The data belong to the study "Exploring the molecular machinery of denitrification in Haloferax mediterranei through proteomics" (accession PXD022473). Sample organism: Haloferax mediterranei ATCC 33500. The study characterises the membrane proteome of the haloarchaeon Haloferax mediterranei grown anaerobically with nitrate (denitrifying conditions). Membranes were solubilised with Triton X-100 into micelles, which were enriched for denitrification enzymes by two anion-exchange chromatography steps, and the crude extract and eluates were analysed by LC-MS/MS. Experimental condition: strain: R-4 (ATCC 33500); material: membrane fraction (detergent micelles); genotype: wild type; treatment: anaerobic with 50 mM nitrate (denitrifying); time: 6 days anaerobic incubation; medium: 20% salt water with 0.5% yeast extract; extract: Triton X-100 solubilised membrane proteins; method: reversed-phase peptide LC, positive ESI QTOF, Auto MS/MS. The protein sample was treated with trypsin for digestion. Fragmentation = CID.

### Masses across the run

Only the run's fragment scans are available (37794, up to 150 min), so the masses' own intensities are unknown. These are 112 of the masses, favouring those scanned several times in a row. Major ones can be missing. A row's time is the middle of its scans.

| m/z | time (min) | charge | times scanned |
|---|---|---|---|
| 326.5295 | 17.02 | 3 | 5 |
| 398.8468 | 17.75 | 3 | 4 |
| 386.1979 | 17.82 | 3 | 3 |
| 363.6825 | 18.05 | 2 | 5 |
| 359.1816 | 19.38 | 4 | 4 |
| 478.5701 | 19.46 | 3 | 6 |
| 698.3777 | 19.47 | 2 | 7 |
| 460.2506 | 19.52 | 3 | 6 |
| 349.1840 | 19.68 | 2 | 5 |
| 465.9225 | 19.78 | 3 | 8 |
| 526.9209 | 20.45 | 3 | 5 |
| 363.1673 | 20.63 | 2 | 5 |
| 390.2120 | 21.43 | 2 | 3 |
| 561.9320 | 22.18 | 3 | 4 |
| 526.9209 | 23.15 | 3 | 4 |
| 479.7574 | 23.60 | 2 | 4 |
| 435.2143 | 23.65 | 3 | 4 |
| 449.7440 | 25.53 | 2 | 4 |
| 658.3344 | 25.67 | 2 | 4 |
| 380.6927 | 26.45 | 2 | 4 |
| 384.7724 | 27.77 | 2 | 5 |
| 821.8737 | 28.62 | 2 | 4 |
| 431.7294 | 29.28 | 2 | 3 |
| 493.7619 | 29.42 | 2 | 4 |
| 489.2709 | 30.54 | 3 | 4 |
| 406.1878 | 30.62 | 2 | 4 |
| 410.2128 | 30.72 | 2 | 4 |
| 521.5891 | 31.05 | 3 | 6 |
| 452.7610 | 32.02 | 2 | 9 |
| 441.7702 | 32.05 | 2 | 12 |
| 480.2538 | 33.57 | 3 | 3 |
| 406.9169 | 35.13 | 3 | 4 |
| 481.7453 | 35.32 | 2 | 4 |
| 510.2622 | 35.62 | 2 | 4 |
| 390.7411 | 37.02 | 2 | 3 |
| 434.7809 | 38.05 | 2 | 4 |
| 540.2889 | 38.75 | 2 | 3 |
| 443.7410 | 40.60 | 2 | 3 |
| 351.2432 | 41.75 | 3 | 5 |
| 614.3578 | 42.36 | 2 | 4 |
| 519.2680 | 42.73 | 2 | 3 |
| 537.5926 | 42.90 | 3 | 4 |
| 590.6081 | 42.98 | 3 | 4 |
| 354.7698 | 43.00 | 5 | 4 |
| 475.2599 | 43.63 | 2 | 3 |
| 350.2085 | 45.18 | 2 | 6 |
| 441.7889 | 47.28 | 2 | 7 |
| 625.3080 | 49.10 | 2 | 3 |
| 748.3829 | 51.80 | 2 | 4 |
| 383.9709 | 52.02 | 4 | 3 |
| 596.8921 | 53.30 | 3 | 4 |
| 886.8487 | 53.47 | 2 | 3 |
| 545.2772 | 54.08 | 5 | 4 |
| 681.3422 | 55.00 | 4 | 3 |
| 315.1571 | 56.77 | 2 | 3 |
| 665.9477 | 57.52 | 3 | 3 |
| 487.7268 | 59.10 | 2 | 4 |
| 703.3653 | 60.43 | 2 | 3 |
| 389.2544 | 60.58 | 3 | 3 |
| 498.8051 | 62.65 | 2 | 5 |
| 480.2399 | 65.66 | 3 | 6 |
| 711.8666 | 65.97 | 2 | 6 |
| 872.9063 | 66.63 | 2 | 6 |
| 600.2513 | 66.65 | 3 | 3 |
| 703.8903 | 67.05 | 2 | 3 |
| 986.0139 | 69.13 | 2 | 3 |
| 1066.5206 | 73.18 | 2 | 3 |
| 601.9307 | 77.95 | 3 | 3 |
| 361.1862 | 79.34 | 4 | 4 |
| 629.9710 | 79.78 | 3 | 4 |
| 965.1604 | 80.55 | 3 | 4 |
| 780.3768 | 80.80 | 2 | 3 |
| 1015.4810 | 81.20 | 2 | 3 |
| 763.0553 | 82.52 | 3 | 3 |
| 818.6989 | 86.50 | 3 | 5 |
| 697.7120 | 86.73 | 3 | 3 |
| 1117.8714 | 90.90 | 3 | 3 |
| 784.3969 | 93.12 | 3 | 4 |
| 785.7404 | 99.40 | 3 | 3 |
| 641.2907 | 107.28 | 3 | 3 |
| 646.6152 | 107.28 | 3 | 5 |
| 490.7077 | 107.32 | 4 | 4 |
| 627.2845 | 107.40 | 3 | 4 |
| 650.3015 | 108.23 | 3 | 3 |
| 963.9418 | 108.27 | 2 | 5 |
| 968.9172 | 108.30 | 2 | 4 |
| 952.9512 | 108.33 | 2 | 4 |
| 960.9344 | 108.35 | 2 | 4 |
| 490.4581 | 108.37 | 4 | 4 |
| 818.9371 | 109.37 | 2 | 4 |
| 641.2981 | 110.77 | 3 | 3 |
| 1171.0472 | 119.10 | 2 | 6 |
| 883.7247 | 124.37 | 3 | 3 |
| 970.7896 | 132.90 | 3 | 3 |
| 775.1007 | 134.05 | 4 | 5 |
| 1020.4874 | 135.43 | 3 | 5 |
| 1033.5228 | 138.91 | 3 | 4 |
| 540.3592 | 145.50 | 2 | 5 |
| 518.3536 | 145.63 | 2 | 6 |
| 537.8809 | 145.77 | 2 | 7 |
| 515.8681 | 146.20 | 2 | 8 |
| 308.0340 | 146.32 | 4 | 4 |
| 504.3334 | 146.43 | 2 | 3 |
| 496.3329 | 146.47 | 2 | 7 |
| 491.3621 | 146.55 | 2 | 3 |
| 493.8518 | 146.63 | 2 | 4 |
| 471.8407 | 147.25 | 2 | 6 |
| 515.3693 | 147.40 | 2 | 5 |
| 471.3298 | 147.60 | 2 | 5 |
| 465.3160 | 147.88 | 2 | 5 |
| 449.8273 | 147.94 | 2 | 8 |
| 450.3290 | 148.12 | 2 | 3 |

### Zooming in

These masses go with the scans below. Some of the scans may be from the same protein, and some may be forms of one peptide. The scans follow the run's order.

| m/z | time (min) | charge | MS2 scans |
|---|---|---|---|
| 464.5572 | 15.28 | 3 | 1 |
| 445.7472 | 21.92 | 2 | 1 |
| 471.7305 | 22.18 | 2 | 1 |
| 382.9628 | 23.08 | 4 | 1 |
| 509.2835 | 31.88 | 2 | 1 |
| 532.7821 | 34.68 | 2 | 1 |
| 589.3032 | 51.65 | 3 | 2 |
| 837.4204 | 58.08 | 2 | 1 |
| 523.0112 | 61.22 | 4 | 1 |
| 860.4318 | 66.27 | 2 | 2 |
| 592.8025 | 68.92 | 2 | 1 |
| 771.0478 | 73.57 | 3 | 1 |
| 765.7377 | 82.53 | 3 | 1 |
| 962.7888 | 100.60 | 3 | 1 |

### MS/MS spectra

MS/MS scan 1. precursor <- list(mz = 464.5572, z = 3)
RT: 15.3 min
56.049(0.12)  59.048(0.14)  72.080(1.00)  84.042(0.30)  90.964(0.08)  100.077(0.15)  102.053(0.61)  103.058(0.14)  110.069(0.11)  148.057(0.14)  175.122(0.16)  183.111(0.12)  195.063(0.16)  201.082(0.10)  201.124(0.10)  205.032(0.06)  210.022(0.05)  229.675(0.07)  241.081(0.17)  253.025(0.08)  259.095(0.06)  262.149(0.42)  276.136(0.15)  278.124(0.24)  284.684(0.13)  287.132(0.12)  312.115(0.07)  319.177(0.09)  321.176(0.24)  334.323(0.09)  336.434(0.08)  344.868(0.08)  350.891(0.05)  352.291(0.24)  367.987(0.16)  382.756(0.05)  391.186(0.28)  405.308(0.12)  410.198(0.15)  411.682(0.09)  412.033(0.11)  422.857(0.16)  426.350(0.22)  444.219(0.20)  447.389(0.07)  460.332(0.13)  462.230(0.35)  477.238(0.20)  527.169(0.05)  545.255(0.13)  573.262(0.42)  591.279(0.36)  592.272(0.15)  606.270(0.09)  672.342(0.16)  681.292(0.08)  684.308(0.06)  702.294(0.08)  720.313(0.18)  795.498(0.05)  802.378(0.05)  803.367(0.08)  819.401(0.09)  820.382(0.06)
Top candidate: RTDAEVEEAESR 0.90
Assignments:
56.049(0.12)(unassigned)  59.048(0.14)(unassigned)  72.080(1.00)(imm V)  84.042(0.30)(unassigned)  90.964(0.08)(unassigned)  100.077(0.15)(unassigned)  102.053(0.61)(unassigned)  103.058(0.14)(unassigned)  110.069(0.11)(unassigned)  148.057(0.14)(unassigned)  175.122(0.16)(y1)  183.111(0.12)(unassigned)  195.063(0.16)(unassigned)  201.082(0.10)(unassigned)  201.124(0.10)(unassigned)  205.032(0.06)(unassigned)  210.022(0.05)(unassigned)  229.675(0.07)(unassigned)  241.081(0.17)(unassigned)  253.025(0.08)(unassigned)  259.095(0.06)(unassigned)  262.149(0.42)(y2)  276.136(0.15)(unassigned)  278.124(0.24)(unassigned)  284.684(0.13)(unassigned)  287.132(0.12)(b5(2+))  312.115(0.07)(unassigned)  319.177(0.09)(unassigned)  321.176(0.24)(unassigned)  334.323(0.09)(unassigned)  336.434(0.08)(unassigned)  344.868(0.08)(unassigned)  350.891(0.05)(unassigned)  352.291(0.24)(unassigned)  367.987(0.16)(unassigned)  382.756(0.05)(unassigned)  391.186(0.28)(y3)  405.308(0.12)(unassigned)  410.198(0.15)(y7(2+))  411.682(0.09)(unassigned)  412.033(0.11)(unassigned)  422.857(0.16)(unassigned)  426.350(0.22)(unassigned)  444.219(0.20)(b4)  447.389(0.07)(unassigned)  460.332(0.13)(unassigned)  462.230(0.35)(y4)  477.238(0.20)(unassigned)  527.169(0.05)(unassigned)  545.255(0.13)(unassigned)  573.262(0.42)(b5)  591.279(0.36)(y5)  592.272(0.15)(unassigned)  606.270(0.09)(unassigned)  672.342(0.16)(b6)  681.292(0.08)(unassigned)  684.308(0.06)(unassigned)  702.294(0.08)(y6-H2O)  720.313(0.18)(y6)  795.498(0.05)(unassigned)  802.378(0.05)(unassigned)  803.367(0.08)(unassigned)  819.401(0.09)(unassigned)  820.382(0.06)(unassigned)

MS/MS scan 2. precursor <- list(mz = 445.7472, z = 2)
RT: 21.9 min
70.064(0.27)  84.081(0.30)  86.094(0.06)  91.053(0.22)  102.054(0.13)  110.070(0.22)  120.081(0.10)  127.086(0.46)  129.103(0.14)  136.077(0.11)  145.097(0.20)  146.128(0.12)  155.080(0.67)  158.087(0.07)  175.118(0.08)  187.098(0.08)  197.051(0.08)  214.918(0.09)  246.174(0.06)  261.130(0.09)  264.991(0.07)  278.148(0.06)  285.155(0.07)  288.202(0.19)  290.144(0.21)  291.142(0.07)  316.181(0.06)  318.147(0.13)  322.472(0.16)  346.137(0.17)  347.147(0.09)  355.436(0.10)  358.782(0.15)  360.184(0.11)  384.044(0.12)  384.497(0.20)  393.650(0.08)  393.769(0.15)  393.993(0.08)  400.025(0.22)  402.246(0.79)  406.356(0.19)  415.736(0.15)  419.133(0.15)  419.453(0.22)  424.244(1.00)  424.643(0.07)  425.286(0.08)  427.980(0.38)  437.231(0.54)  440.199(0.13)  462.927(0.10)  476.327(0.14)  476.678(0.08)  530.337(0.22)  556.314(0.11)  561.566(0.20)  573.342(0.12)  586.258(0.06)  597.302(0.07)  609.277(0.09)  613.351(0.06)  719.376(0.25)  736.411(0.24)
Top candidate: unknown

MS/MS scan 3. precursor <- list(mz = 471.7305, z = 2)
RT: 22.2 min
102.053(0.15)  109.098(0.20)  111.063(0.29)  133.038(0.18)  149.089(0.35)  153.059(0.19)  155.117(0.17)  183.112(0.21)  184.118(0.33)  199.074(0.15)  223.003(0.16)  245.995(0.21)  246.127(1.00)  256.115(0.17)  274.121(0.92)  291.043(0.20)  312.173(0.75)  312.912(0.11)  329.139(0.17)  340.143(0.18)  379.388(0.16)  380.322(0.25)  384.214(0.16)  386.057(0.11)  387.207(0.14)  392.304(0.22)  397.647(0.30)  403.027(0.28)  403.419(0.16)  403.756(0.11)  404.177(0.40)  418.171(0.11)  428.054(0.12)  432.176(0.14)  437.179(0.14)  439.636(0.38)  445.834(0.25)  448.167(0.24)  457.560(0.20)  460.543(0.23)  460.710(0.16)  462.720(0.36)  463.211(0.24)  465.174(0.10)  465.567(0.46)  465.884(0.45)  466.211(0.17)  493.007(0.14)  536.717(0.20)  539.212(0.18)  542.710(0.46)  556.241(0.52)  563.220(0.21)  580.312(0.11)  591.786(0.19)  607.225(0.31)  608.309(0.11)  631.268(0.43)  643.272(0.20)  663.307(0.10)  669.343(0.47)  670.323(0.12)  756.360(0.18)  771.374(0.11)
Top candidate: C[+57.0215]LLEDHR 0.60
Assignments:
102.053(0.15)(imm E)  109.098(0.20)(unassigned)  111.063(0.29)(unassigned)  133.038(0.18)(unassigned)  149.089(0.35)(unassigned)  153.059(0.19)(unassigned)  155.117(0.17)(unassigned)  183.112(0.21)(unassigned)  184.118(0.33)(unassigned)  199.074(0.15)(unassigned)  223.003(0.16)(unassigned)  245.995(0.21)(unassigned)  246.127(1.00)(a2)  256.115(0.17)(b2-H2O)  274.121(0.92)(b2)  291.043(0.20)(unassigned)  312.173(0.75)(y2)  312.912(0.11)(unassigned)  329.139(0.17)(unassigned)  340.143(0.18)(unassigned)  379.388(0.16)(unassigned)  380.322(0.25)(unassigned)  384.214(0.16)(unassigned)  386.057(0.11)(unassigned)  387.207(0.14)(b3)  392.304(0.22)(unassigned)  397.647(0.30)(unassigned)  403.027(0.28)(unassigned)  403.419(0.16)(unassigned)  403.756(0.11)(unassigned)  404.177(0.40)(unassigned)  418.171(0.11)(unassigned)  428.054(0.12)(unassigned)  432.176(0.14)(unassigned)  437.179(0.14)(unassigned)  439.636(0.38)(unassigned)  445.834(0.25)(unassigned)  448.167(0.24)(unassigned)  457.560(0.20)(unassigned)  460.543(0.23)(unassigned)  460.710(0.16)(unassigned)  462.720(0.36)(parent-H2O(2+))  463.211(0.24)(parent-NH3(2+))  465.174(0.10)(unassigned)  465.567(0.46)(unassigned)  465.884(0.45)(unassigned)  466.211(0.17)(unassigned)  493.007(0.14)(unassigned)  536.717(0.20)(unassigned)  539.212(0.18)(y4-NH3)  542.710(0.46)(unassigned)  556.241(0.52)(y4)  563.220(0.21)(unassigned)  580.312(0.11)(unassigned)  591.786(0.19)(unassigned)  607.225(0.31)(unassigned)  608.309(0.11)(unassigned)  631.268(0.43)(b5)  643.272(0.20)(unassigned)  663.307(0.10)(unassigned)  669.343(0.47)(y5)  670.323(0.12)(unassigned)  756.360(0.18)(unassigned)  771.374(0.11)(unassigned)

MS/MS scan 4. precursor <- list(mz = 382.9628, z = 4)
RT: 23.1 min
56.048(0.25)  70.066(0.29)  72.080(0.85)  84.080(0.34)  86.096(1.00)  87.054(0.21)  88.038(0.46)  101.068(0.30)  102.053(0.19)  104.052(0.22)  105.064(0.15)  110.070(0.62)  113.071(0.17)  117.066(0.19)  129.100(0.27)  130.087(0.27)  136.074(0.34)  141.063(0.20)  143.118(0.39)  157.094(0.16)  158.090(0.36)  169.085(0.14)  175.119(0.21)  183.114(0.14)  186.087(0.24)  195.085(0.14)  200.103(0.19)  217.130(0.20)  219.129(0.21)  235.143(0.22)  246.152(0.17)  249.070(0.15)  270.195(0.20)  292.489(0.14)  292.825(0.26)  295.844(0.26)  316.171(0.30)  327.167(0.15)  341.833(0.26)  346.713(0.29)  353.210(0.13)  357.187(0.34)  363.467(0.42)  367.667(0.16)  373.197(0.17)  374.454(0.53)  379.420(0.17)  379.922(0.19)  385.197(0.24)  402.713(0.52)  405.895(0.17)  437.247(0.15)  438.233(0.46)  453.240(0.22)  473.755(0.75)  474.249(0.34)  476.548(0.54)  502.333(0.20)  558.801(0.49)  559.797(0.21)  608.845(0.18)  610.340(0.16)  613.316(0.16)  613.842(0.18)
Top candidate: NAQVGIAAGHGAHVAR 0.90
Assignments:
56.048(0.25)(unassigned)  70.066(0.29)(unassigned)  72.080(0.85)(imm V)  84.080(0.34)(unassigned)  86.096(1.00)(imm L/I)  87.054(0.21)(a1)  88.038(0.46)(unassigned)  101.068(0.30)(unassigned)  102.053(0.19)(unassigned)  104.052(0.22)(unassigned)  105.064(0.15)(unassigned)  110.070(0.62)(imm H)  113.071(0.17)(unassigned)  117.066(0.19)(unassigned)  129.100(0.27)(unassigned)  130.087(0.27)(unassigned)  136.074(0.34)(unassigned)  141.063(0.20)(unassigned)  143.118(0.39)(unassigned)  157.094(0.16)(unassigned)  158.090(0.36)(a2)  169.085(0.14)(unassigned)  175.119(0.21)(y1)  183.114(0.14)(unassigned)  186.087(0.24)(b2)  195.085(0.14)(unassigned)  200.103(0.19)(int. AAG)  217.130(0.20)(unassigned)  219.129(0.21)(unassigned)  235.143(0.22)(unassigned)  246.152(0.17)(y2)  249.070(0.15)(unassigned)  270.195(0.20)(unassigned)  292.489(0.14)(y9(3+))  292.825(0.26)(unassigned)  295.844(0.26)(unassigned)  316.171(0.30)(y10(3+))  327.167(0.15)(unassigned)  341.833(0.26)(unassigned)  346.713(0.29)(unassigned)  353.210(0.13)(unassigned)  357.187(0.34)(unassigned)  363.467(0.42)(unassigned)  367.667(0.16)(unassigned)  373.197(0.17)(unassigned)  374.454(0.53)(unassigned)  379.420(0.17)(unassigned)  379.922(0.19)(unassigned)  385.197(0.24)(unassigned)  402.713(0.52)(y8(2+))  405.895(0.17)(y13(3+))  437.247(0.15)(unassigned)  438.233(0.46)(y9(2+))  453.240(0.22)(unassigned)  473.755(0.75)(y10(2+))  474.249(0.34)(unassigned)  476.548(0.54)(unassigned)  502.333(0.20)(unassigned)  558.801(0.49)(y12(2+))  559.797(0.21)(unassigned)  608.845(0.18)(unassigned)  610.340(0.16)(y6)  613.316(0.16)(unassigned)  613.842(0.18)(unassigned)

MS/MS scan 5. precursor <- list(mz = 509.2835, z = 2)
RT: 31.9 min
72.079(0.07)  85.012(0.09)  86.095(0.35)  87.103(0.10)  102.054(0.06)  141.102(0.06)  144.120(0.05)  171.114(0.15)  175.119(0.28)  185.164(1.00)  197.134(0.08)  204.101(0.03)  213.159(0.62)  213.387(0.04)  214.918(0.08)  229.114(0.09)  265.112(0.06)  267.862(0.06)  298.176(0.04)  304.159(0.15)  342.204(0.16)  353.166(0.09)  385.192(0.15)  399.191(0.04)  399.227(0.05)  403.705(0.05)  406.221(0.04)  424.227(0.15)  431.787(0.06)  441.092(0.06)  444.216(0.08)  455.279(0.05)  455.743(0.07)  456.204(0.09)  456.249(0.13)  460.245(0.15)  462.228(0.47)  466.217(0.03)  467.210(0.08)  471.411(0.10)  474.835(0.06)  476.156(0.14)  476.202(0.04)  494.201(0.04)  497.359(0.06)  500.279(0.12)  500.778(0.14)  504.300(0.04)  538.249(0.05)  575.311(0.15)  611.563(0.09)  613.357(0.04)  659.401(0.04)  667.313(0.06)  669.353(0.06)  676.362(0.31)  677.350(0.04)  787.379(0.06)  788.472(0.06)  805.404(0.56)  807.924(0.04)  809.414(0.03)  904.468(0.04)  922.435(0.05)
Top candidate: LVETIGTER 0.99
Assignments:
72.079(0.07)(imm V)  85.012(0.09)(unassigned)  86.095(0.35)(imm L/I)  87.103(0.10)(unassigned)  102.054(0.06)(imm E)  141.102(0.06)(unassigned)  144.120(0.05)(unassigned)  171.114(0.15)(int. IG)  175.119(0.28)(y1)  185.164(1.00)(a2)  197.134(0.08)(unassigned)  204.101(0.03)(unassigned)  213.159(0.62)(b2)  213.387(0.04)(unassigned)  214.918(0.08)(unassigned)  229.114(0.09)(unassigned)  265.112(0.06)(unassigned)  267.862(0.06)(unassigned)  298.176(0.04)(unassigned)  304.159(0.15)(y2)  342.204(0.16)(b3)  353.166(0.09)(unassigned)  385.192(0.15)(unassigned)  399.191(0.04)(unassigned)  399.227(0.05)(unassigned)  403.705(0.05)(unassigned)  406.221(0.04)(unassigned)  424.227(0.15)(unassigned)  431.787(0.06)(unassigned)  441.092(0.06)(unassigned)  444.216(0.08)(y4-H2O)  455.279(0.05)(unassigned)  455.743(0.07)(unassigned)  456.204(0.09)(unassigned)  456.249(0.13)(unassigned)  460.245(0.15)(unassigned)  462.228(0.47)(y4)  466.217(0.03)(unassigned)  467.210(0.08)(unassigned)  471.411(0.10)(unassigned)  474.835(0.06)(unassigned)  476.156(0.14)(unassigned)  476.202(0.04)(unassigned)  494.201(0.04)(unassigned)  497.359(0.06)(unassigned)  500.279(0.12)(parent-H2O(2+))  500.778(0.14)(parent-NH3(2+))  504.300(0.04)(unassigned)  538.249(0.05)(unassigned)  575.311(0.15)(y5)  611.563(0.09)(unassigned)  613.357(0.04)(b6)  659.401(0.04)(unassigned)  667.313(0.06)(unassigned)  669.353(0.06)(unassigned)  676.362(0.31)(y6)  677.350(0.04)(unassigned)  787.379(0.06)(y7-H2O)  788.472(0.06)(unassigned)  805.404(0.56)(y7)  807.924(0.04)(unassigned)  809.414(0.03)(unassigned)  904.468(0.04)(y8)  922.435(0.05)(unassigned)

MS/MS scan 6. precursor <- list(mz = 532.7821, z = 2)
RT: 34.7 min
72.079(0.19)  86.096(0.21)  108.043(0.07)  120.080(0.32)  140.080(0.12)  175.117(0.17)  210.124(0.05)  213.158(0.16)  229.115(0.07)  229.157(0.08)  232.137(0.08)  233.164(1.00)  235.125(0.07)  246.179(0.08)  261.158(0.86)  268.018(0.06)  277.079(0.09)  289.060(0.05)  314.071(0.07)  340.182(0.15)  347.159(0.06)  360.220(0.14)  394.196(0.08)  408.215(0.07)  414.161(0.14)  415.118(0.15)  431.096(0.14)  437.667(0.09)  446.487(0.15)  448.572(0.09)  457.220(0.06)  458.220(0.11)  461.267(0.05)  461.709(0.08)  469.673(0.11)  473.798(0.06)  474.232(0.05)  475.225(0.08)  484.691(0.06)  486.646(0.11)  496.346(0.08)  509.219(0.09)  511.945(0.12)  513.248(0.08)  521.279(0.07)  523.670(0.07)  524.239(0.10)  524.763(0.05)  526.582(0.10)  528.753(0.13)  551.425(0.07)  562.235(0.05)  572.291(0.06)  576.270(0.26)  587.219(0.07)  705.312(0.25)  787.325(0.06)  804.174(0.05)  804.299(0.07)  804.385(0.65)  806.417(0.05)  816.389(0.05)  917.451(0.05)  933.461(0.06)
Top candidate: FIVETQDGR 0.90
Assignments:
72.079(0.19)(imm V)  86.096(0.21)(imm L/I)  108.043(0.07)(unassigned)  120.080(0.32)(imm F)  140.080(0.12)(unassigned)  175.117(0.17)(y1)  210.124(0.05)(unassigned)  213.158(0.16)(int. IV)  229.115(0.07)(y4-H2O(2+))  229.157(0.08)(unassigned)  232.137(0.08)(y2)  233.164(1.00)(a2)  235.125(0.07)(unassigned)  246.179(0.08)(unassigned)  261.158(0.86)(b2)  268.018(0.06)(unassigned)  277.079(0.09)(unassigned)  289.060(0.05)(unassigned)  314.071(0.07)(unassigned)  340.182(0.15)(unassigned)  347.159(0.06)(y3)  360.220(0.14)(b3)  394.196(0.08)(unassigned)  408.215(0.07)(unassigned)  414.161(0.14)(unassigned)  415.118(0.15)(unassigned)  431.096(0.14)(unassigned)  437.667(0.09)(unassigned)  446.487(0.15)(unassigned)  448.572(0.09)(unassigned)  457.220(0.06)(y4-H2O)  458.220(0.11)(int. VETQ)  461.267(0.05)(unassigned)  461.709(0.08)(unassigned)  469.673(0.11)(unassigned)  473.798(0.06)(unassigned)  474.232(0.05)(unassigned)  475.225(0.08)(y4)  484.691(0.06)(unassigned)  486.646(0.11)(unassigned)  496.346(0.08)(unassigned)  509.219(0.09)(unassigned)  511.945(0.12)(unassigned)  513.248(0.08)(unassigned)  521.279(0.07)(unassigned)  523.670(0.07)(unassigned)  524.239(0.10)(unassigned)  524.763(0.05)(unassigned)  526.582(0.10)(unassigned)  528.753(0.13)(unassigned)  551.425(0.07)(unassigned)  562.235(0.05)(unassigned)  572.291(0.06)(unassigned)  576.270(0.26)(y5)  587.219(0.07)(unassigned)  705.312(0.25)(y6)  787.325(0.06)(unassigned)  804.174(0.05)(unassigned)  804.299(0.07)(unassigned)  804.385(0.65)(y7)  806.417(0.05)(unassigned)  816.389(0.05)(b7-NH3)  917.451(0.05)(y8)  933.461(0.06)(unassigned)

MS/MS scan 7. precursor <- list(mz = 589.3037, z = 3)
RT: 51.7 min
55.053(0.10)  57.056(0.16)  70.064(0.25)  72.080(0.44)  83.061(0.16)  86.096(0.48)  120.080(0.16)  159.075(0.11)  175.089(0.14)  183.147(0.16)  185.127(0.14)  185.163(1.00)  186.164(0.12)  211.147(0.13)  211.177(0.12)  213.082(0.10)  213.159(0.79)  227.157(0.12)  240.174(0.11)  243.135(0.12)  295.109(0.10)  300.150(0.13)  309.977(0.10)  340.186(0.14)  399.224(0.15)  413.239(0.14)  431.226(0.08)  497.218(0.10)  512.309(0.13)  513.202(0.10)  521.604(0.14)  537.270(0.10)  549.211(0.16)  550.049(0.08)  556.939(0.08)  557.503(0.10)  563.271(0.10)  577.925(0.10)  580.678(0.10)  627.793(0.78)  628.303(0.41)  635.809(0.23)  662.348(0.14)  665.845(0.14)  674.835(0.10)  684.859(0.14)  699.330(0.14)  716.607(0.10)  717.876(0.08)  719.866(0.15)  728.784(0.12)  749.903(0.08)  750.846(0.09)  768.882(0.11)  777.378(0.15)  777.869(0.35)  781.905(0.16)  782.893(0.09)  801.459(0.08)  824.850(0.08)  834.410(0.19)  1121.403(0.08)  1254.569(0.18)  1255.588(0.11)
Top candidate: VLDAIPDETLHSYHR 0.90
Assignments:
55.053(0.10)(unassigned)  57.056(0.16)(unassigned)  70.064(0.25)(imm P)  72.080(0.44)(imm V)  83.061(0.16)(unassigned)  86.096(0.48)(imm L/I)  120.080(0.16)(unassigned)  159.075(0.11)(unassigned)  175.089(0.14)(unassigned)  183.147(0.16)(unassigned)  185.127(0.14)(int. AI)  185.163(1.00)(a2)  186.164(0.12)(a2 iso1)  211.147(0.13)(unassigned)  211.177(0.12)(unassigned)  213.082(0.10)(unassigned)  213.159(0.79)(b2)  227.157(0.12)(unassigned)  240.174(0.11)(unassigned)  243.135(0.12)(unassigned)  295.109(0.10)(unassigned)  300.150(0.13)(unassigned)  309.977(0.10)(unassigned)  340.186(0.14)(unassigned)  399.224(0.15)(b4)  413.239(0.14)(int. LDAI)  431.226(0.08)(unassigned)  497.218(0.10)(unassigned)  512.309(0.13)(b5)  513.202(0.10)(unassigned)  521.604(0.14)(unassigned)  537.270(0.10)(unassigned)  549.211(0.16)(unassigned)  550.049(0.08)(unassigned)  556.939(0.08)(unassigned)  557.503(0.10)(unassigned)  563.271(0.10)(unassigned)  577.925(0.10)(unassigned)  580.678(0.10)(unassigned)  627.793(0.78)(y10(2+))  628.303(0.41)(unassigned)  635.809(0.23)(unassigned)  662.348(0.14)(unassigned)  665.845(0.14)(unassigned)  674.835(0.10)(unassigned)  684.859(0.14)(unassigned)  699.330(0.14)(y5)  716.607(0.10)(unassigned)  717.876(0.08)(unassigned)  719.866(0.15)(y12(2+))  728.784(0.12)(unassigned)  749.903(0.08)(unassigned)  750.846(0.09)(unassigned)  768.882(0.11)(unassigned)  777.378(0.15)(y13(2+))  777.869(0.35)(unassigned)  781.905(0.16)(unassigned)  782.893(0.09)(unassigned)  801.459(0.08)(unassigned)  824.850(0.08)(unassigned)  834.410(0.19)(unassigned)  1121.403(0.08)(unassigned)  1254.569(0.18)(y10)  1255.588(0.11)(unassigned)

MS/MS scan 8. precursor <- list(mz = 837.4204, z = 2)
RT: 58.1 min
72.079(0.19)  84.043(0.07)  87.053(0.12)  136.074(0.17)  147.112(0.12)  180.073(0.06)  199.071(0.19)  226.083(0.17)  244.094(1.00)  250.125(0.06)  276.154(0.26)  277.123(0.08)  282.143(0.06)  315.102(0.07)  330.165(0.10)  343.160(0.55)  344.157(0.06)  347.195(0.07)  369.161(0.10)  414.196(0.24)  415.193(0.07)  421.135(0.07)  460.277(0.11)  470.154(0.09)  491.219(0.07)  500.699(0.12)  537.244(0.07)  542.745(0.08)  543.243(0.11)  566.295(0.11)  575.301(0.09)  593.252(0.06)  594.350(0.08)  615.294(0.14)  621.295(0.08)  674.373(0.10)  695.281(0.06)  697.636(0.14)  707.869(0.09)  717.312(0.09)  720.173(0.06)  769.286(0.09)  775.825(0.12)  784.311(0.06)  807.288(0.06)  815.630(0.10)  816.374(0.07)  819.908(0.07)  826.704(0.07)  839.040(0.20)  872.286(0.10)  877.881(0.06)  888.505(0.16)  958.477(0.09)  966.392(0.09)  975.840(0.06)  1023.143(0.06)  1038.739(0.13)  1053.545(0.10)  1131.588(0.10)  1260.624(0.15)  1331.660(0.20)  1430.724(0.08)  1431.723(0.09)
Top candidate: NEVAENETIVDIAEK 0.99
Assignments:
72.079(0.19)(imm V)  84.043(0.07)(imm E-H2O)  87.053(0.12)(unassigned)  136.074(0.17)(unassigned)  147.112(0.12)(y1)  180.073(0.06)(unassigned)  199.071(0.19)(unassigned)  226.083(0.17)(b2-H2O)  244.094(1.00)(b2)  250.125(0.06)(unassigned)  276.154(0.26)(y2)  277.123(0.08)(unassigned)  282.143(0.06)(unassigned)  315.102(0.07)(unassigned)  330.165(0.10)(y3-NH3)  343.160(0.55)(b3)  344.157(0.06)(unassigned)  347.195(0.07)(y3)  369.161(0.10)(unassigned)  414.196(0.24)(b4)  415.193(0.07)(unassigned)  421.135(0.07)(unassigned)  460.277(0.11)(y4)  470.154(0.09)(unassigned)  491.219(0.07)(unassigned)  500.699(0.12)(unassigned)  537.244(0.07)(unassigned)  542.745(0.08)(unassigned)  543.243(0.11)(b5)  566.295(0.11)(y10(2+))  575.301(0.09)(y5)  593.252(0.06)(unassigned)  594.350(0.08)(unassigned)  615.294(0.14)(unassigned)  621.295(0.08)(unassigned)  674.373(0.10)(y6)  695.281(0.06)(unassigned)  697.636(0.14)(unassigned)  707.869(0.09)(unassigned)  717.312(0.09)(unassigned)  720.173(0.06)(unassigned)  769.286(0.09)(b7-NH3)  775.825(0.12)(unassigned)  784.311(0.06)(unassigned)  807.288(0.06)(unassigned)  815.630(0.10)(unassigned)  816.374(0.07)(unassigned)  819.908(0.07)(unassigned)  826.704(0.07)(unassigned)  839.040(0.20)(unassigned)  872.286(0.10)(unassigned)  877.881(0.06)(unassigned)  888.505(0.16)(y8)  958.477(0.09)(unassigned)  966.392(0.09)(unassigned)  975.840(0.06)(unassigned)  1023.143(0.06)(unassigned)  1038.739(0.13)(unassigned)  1053.545(0.10)(unassigned)  1131.588(0.10)(y10)  1260.624(0.15)(y11)  1331.660(0.20)(y12)  1430.724(0.08)(y13)  1431.723(0.09)(y13 iso1)

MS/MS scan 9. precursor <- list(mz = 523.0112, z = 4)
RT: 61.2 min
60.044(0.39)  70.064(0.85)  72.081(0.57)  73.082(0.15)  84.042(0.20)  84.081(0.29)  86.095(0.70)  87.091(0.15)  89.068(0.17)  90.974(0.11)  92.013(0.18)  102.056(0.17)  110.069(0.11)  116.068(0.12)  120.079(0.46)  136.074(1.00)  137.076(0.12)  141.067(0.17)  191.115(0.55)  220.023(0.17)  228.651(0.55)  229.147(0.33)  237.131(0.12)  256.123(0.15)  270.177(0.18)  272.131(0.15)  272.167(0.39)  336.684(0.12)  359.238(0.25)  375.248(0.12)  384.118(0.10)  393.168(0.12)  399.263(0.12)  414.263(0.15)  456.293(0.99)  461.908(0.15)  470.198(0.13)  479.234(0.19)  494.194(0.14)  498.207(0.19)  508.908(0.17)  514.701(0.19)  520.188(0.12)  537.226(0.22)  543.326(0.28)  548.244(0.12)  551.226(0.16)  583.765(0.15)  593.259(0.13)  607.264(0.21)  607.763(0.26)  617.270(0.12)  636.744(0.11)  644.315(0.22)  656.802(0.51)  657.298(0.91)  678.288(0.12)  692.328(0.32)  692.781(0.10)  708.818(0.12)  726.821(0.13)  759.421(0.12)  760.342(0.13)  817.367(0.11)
Top candidate: AFAEEHDHYLVAYSPIAR 0.90
Assignments:
60.044(0.39)(imm S)  70.064(0.85)(imm P)  72.081(0.57)(imm V)  73.082(0.15)(unassigned)  84.042(0.20)(unassigned)  84.081(0.29)(unassigned)  86.095(0.70)(imm L/I)  87.091(0.15)(unassigned)  89.068(0.17)(unassigned)  90.974(0.11)(unassigned)  92.013(0.18)(unassigned)  102.056(0.17)(imm E)  110.069(0.11)(imm H)  116.068(0.12)(unassigned)  120.079(0.46)(imm F)  136.074(1.00)(imm Y)  137.076(0.12)(imm Y iso1)  141.067(0.17)(unassigned)  191.115(0.55)(a2)  220.023(0.17)(unassigned)  228.651(0.55)(y4(2+))  229.147(0.33)(unassigned)  237.131(0.12)(unassigned)  256.123(0.15)(unassigned)  270.177(0.18)(unassigned)  272.131(0.15)(unassigned)  272.167(0.39)(y5(2+))  336.684(0.12)(unassigned)  359.238(0.25)(y3)  375.248(0.12)(unassigned)  384.118(0.10)(unassigned)  393.168(0.12)(unassigned)  399.263(0.12)(unassigned)  414.263(0.15)(unassigned)  456.293(0.99)(y4)  461.908(0.15)(unassigned)  470.198(0.13)(unassigned)  479.234(0.19)(unassigned)  494.194(0.14)(unassigned)  498.207(0.19)(unassigned)  508.908(0.17)(unassigned)  514.701(0.19)(unassigned)  520.188(0.12)(unassigned)  537.226(0.22)(unassigned)  543.326(0.28)(y5)  548.244(0.12)(b5)  551.226(0.16)(unassigned)  583.765(0.15)(unassigned)  593.259(0.13)(unassigned)  607.264(0.21)(b10(2+))  607.763(0.26)(b10(2+) iso1)  617.270(0.12)(unassigned)  636.744(0.11)(unassigned)  644.315(0.22)(unassigned)  656.802(0.51)(b11(2+))  657.298(0.91)(unassigned)  678.288(0.12)(unassigned)  692.328(0.32)(b12(2+))  692.781(0.10)(unassigned)  708.818(0.12)(unassigned)  726.821(0.13)(unassigned)  759.421(0.12)(y7-H2O)  760.342(0.13)(unassigned)  817.367(0.11)(b14(2+))

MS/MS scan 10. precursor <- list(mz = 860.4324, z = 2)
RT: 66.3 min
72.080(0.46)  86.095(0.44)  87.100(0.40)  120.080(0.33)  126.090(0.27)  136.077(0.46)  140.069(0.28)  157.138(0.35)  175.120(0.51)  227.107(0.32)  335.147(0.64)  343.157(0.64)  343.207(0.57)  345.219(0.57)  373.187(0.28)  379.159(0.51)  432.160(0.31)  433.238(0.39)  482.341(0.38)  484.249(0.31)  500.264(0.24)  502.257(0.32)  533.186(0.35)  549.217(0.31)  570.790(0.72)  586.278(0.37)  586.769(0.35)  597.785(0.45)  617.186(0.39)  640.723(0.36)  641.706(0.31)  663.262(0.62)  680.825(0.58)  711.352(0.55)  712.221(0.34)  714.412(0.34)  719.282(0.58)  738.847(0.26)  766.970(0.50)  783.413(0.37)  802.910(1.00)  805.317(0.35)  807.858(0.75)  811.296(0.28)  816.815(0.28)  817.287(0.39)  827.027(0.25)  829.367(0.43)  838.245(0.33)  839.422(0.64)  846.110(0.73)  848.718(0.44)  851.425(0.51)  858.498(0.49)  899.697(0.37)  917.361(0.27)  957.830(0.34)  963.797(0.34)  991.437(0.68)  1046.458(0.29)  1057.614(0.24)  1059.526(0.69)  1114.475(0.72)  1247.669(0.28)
Top candidate: unassigned

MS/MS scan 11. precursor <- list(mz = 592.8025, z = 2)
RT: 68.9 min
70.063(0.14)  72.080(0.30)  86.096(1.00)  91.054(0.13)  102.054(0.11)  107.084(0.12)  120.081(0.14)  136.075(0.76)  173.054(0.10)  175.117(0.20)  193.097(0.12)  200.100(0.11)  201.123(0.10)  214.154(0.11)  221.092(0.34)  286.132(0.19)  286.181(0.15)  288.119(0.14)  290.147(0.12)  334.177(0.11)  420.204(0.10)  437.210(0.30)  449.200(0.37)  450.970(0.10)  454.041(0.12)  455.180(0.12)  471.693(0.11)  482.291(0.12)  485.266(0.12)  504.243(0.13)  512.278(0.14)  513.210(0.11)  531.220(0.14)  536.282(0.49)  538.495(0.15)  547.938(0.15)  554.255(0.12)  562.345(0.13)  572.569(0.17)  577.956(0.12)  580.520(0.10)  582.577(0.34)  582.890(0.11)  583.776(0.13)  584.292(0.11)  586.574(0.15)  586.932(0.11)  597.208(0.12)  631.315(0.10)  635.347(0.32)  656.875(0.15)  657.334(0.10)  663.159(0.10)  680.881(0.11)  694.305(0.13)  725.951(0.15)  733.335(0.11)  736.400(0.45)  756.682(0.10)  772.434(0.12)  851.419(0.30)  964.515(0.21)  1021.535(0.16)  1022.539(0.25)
Top candidate: YGLDTVVFDR 0.99
Assignments:
70.063(0.14)(unassigned)  72.080(0.30)(imm V)  86.096(1.00)(imm L/I)  91.054(0.13)(unassigned)  102.054(0.11)(unassigned)  107.084(0.12)(unassigned)  120.081(0.14)(imm F)  136.075(0.76)(imm Y)  173.054(0.10)(unassigned)  175.117(0.20)(y1)  193.097(0.12)(a2)  200.100(0.11)(unassigned)  201.123(0.10)(int. TV)  214.154(0.11)(unassigned)  221.092(0.34)(b2)  286.132(0.19)(unassigned)  286.181(0.15)(unassigned)  288.119(0.14)(unassigned)  290.147(0.12)(y2)  334.177(0.11)(b3)  420.204(0.10)(unassigned)  437.210(0.30)(y3)  449.200(0.37)(b4)  450.970(0.10)(unassigned)  454.041(0.12)(unassigned)  455.180(0.12)(unassigned)  471.693(0.11)(unassigned)  482.291(0.12)(unassigned)  485.266(0.12)(unassigned)  504.243(0.13)(unassigned)  512.278(0.14)(unassigned)  513.210(0.11)(unassigned)  531.220(0.14)(unassigned)  536.282(0.49)(y4)  538.495(0.15)(unassigned)  547.938(0.15)(unassigned)  554.255(0.12)(unassigned)  562.345(0.13)(unassigned)  572.569(0.17)(unassigned)  577.956(0.12)(unassigned)  580.520(0.10)(unassigned)  582.577(0.34)(unassigned)  582.890(0.11)(unassigned)  583.776(0.13)(unassigned)  584.292(0.11)(parent-NH3(2+))  586.574(0.15)(unassigned)  586.932(0.11)(unassigned)  597.208(0.12)(unassigned)  631.315(0.10)(b6-H2O)  635.347(0.32)(y5)  656.875(0.15)(unassigned)  657.334(0.10)(unassigned)  663.159(0.10)(unassigned)  680.881(0.11)(unassigned)  694.305(0.13)(unassigned)  725.951(0.15)(unassigned)  733.335(0.11)(unassigned)  736.400(0.45)(y6)  756.682(0.10)(unassigned)  772.434(0.12)(unassigned)  851.419(0.30)(y7)  964.515(0.21)(y8)  1021.535(0.16)(y9)  1022.539(0.25)(unassigned)

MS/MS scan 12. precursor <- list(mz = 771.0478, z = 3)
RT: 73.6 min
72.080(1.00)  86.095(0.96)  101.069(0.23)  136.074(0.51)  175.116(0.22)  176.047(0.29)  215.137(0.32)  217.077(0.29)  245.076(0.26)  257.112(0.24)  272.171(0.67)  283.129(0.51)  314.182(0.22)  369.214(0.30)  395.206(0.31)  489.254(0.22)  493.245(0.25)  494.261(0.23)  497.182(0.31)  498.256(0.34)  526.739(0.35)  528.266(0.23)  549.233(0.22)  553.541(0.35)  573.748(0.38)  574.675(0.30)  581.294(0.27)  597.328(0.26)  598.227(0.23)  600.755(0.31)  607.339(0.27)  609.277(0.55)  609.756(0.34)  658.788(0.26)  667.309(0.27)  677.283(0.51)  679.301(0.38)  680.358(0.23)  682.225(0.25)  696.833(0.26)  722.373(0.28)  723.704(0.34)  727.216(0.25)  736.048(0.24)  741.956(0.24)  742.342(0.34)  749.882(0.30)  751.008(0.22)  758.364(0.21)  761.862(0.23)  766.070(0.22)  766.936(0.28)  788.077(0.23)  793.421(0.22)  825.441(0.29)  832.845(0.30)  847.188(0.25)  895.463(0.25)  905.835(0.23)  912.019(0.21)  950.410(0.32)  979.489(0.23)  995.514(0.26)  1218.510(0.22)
Top candidate: LEDRDEC[+57.0215]VEAVTTALDVGYR 0.90
Assignments:
72.080(1.00)(imm V)  86.095(0.96)(imm L/I)  101.069(0.23)(unassigned)  136.074(0.51)(imm Y)  175.116(0.22)(y1)  176.047(0.29)(unassigned)  215.137(0.32)(a2)  217.077(0.29)(unassigned)  245.076(0.26)(unassigned)  257.112(0.24)(unassigned)  272.171(0.67)(unassigned)  283.129(0.51)(unassigned)  314.182(0.22)(unassigned)  369.214(0.30)(unassigned)  395.206(0.31)(y3)  489.254(0.22)(y9-H2O(2+))  493.245(0.25)(unassigned)  494.261(0.23)(unassigned)  497.182(0.31)(unassigned)  498.256(0.34)(y9(2+))  526.739(0.35)(unassigned)  528.266(0.23)(unassigned)  549.233(0.22)(unassigned)  553.541(0.35)(unassigned)  573.748(0.38)(b9(2+))  574.675(0.30)(unassigned)  581.294(0.27)(unassigned)  597.328(0.26)(unassigned)  598.227(0.23)(unassigned)  600.755(0.31)(b10-NH3(2+))  607.339(0.27)(unassigned)  609.277(0.55)(unassigned)  609.756(0.34)(unassigned)  658.788(0.26)(b11(2+))  667.309(0.27)(unassigned)  677.283(0.51)(unassigned)  679.301(0.38)(unassigned)  680.358(0.23)(unassigned)  682.225(0.25)(unassigned)  696.833(0.26)(unassigned)  722.373(0.28)(y6)  723.704(0.34)(unassigned)  727.216(0.25)(unassigned)  736.048(0.24)(unassigned)  741.956(0.24)(unassigned)  742.342(0.34)(unassigned)  749.882(0.30)(unassigned)  751.008(0.22)(unassigned)  758.364(0.21)(unassigned)  761.862(0.23)(unassigned)  766.070(0.22)(unassigned)  766.936(0.28)(unassigned)  788.077(0.23)(unassigned)  793.421(0.22)(y7)  825.441(0.29)(unassigned)  832.845(0.30)(unassigned)  847.188(0.25)(unassigned)  895.463(0.25)(unassigned)  905.835(0.23)(unassigned)  912.019(0.21)(unassigned)  950.410(0.32)(unassigned)  979.489(0.23)(unassigned)  995.514(0.26)(y9)  1218.510(0.22)(unassigned)

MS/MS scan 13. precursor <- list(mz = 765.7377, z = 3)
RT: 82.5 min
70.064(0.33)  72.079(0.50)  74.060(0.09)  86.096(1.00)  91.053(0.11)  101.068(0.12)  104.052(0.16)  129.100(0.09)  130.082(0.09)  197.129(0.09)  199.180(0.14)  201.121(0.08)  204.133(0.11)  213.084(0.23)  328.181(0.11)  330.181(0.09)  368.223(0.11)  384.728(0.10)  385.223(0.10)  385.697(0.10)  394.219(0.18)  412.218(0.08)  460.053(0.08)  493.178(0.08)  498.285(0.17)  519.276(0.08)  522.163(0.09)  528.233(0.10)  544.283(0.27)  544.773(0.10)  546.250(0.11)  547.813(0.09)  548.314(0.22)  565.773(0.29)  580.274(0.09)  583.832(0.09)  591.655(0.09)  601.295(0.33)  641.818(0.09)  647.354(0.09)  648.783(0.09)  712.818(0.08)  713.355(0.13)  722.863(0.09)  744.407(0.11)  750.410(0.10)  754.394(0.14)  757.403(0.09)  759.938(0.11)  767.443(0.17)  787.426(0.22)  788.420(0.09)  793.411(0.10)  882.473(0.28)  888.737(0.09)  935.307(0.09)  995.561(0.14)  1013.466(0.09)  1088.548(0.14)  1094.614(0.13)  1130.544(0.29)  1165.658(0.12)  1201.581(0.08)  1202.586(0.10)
Top candidate: not identified

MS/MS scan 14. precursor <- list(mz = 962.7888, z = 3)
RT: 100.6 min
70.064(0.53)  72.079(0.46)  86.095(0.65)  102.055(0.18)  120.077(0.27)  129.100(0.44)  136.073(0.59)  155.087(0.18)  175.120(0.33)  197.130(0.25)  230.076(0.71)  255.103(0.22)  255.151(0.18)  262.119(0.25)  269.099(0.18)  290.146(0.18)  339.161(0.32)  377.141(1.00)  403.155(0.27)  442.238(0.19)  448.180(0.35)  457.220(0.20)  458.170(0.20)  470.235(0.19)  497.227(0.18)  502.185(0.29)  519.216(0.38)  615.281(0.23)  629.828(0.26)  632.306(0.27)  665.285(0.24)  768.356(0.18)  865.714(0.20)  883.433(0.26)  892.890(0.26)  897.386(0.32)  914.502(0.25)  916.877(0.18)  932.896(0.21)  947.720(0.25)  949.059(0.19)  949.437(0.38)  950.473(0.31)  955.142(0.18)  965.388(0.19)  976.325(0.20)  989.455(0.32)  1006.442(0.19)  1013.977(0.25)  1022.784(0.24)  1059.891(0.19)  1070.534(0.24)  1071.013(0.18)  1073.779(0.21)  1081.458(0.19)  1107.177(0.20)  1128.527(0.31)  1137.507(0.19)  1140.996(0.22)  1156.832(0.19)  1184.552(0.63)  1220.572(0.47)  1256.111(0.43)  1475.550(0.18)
Top candidate: DNFAALDLELDDEDVAAIDAIDETHR 0.90
Assignments:
70.064(0.53)(unassigned)  72.079(0.46)(imm V)  86.095(0.65)(imm L/I)  102.055(0.18)(imm E)  120.077(0.27)(unassigned)  129.100(0.44)(unassigned)  136.073(0.59)(unassigned)  155.087(0.18)(unassigned)  175.120(0.33)(y1)  197.130(0.25)(unassigned)  230.076(0.71)(b2)  255.103(0.22)(unassigned)  255.151(0.18)(unassigned)  262.119(0.25)(unassigned)  269.099(0.18)(unassigned)  290.146(0.18)(int. FAA)  339.161(0.32)(unassigned)  377.141(1.00)(b3)  403.155(0.27)(unassigned)  442.238(0.19)(unassigned)  448.180(0.35)(b4)  457.220(0.20)(unassigned)  458.170(0.20)(unassigned)  470.235(0.19)(unassigned)  497.227(0.18)(unassigned)  502.185(0.29)(b5-NH3)  519.216(0.38)(b5)  615.281(0.23)(b6-NH3)  629.828(0.26)(unassigned)  632.306(0.27)(b6)  665.285(0.24)(unassigned)  768.356(0.18)(unassigned)  865.714(0.20)(unassigned)  883.433(0.26)(unassigned)  892.890(0.26)(y16(2+))  897.386(0.32)(unassigned)  914.502(0.25)(unassigned)  916.877(0.18)(unassigned)  932.896(0.21)(unassigned)  947.720(0.25)(unassigned)  949.059(0.19)(unassigned)  949.437(0.38)(y17(2+))  950.473(0.31)(unassigned)  955.142(0.18)(unassigned)  965.388(0.19)(unassigned)  976.325(0.20)(unassigned)  989.455(0.32)(b9)  1006.442(0.19)(unassigned)  1013.977(0.25)(y18(2+))  1022.784(0.24)(unassigned)  1059.891(0.19)(unassigned)  1070.534(0.24)(unassigned)  1071.013(0.18)(unassigned)  1073.779(0.21)(unassigned)  1081.458(0.19)(unassigned)  1107.177(0.20)(unassigned)  1128.527(0.31)(unassigned)  1137.507(0.19)(unassigned)  1140.996(0.22)(unassigned)  1156.832(0.19)(unassigned)  1184.552(0.63)(y21(2+))  1220.572(0.47)(unassigned)  1256.111(0.43)(unassigned)  1475.550(0.18)(unassigned)

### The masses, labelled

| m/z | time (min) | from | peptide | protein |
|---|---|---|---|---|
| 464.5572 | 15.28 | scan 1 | RTDAEVEEAESR | NAD(P)/FAD-dependent oxidoreductase (M0IWL1) |
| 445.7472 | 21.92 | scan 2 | not assigned | - |
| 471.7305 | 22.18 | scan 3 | C[+57.0215]LLEDHR (uncertain) | NAD(P)/FAD-dependent oxidoreductase (M0IWL1), if the peptide is right |
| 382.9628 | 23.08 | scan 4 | NAQVGIAAGHGAHVAR | NAD(P)/FAD-dependent oxidoreductase (M0IWL1) |
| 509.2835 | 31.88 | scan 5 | LVETIGTER | NAD(P)/FAD-dependent oxidoreductase (M0IWL1) |
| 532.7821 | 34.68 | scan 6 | FIVETQDGR | NAD(P)/FAD-dependent oxidoreductase (M0IWL1) |
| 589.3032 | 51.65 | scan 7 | VLDAIPDETLHSYHR | NAD(P)/FAD-dependent oxidoreductase (M0IWL1) |
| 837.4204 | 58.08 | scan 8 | NEVAENETIVDIAEK | dkgB |
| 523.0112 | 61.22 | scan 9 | AFAEEHDHYLVAYSPIAR | dkgB |
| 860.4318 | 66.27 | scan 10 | not assigned | - |
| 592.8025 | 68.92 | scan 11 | YGLDTVVFDR | NAD(P)/FAD-dependent oxidoreductase (M0IWL1) |
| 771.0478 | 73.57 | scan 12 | LEDRDEC[+57.0215]VEAVTTALDVGYR | dkgB |
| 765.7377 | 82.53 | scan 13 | not assigned | - |
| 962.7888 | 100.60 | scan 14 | DNFAALDLELDDEDVAAIDAIDETHR | dkgB |

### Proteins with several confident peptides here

- Scans 1, 4, 5, 6, 7 and 11: 6 peptides of NAD(P)/FAD-dependent oxidoreductase (BM92_09930, M0IWL1). These scans cover residues 46-55, 113-121, 188-203, 277-288 and 293-316 of its 325 residues. Scan 3 may belong here too.
- Scans 8, 9, 12 and 14: 4 peptides of 2,5-diketo-D-gluconate reductase B (dkgB, I3R7V6). These scans cover residues 14-33, 165-197 and 229-254 of its 266 residues.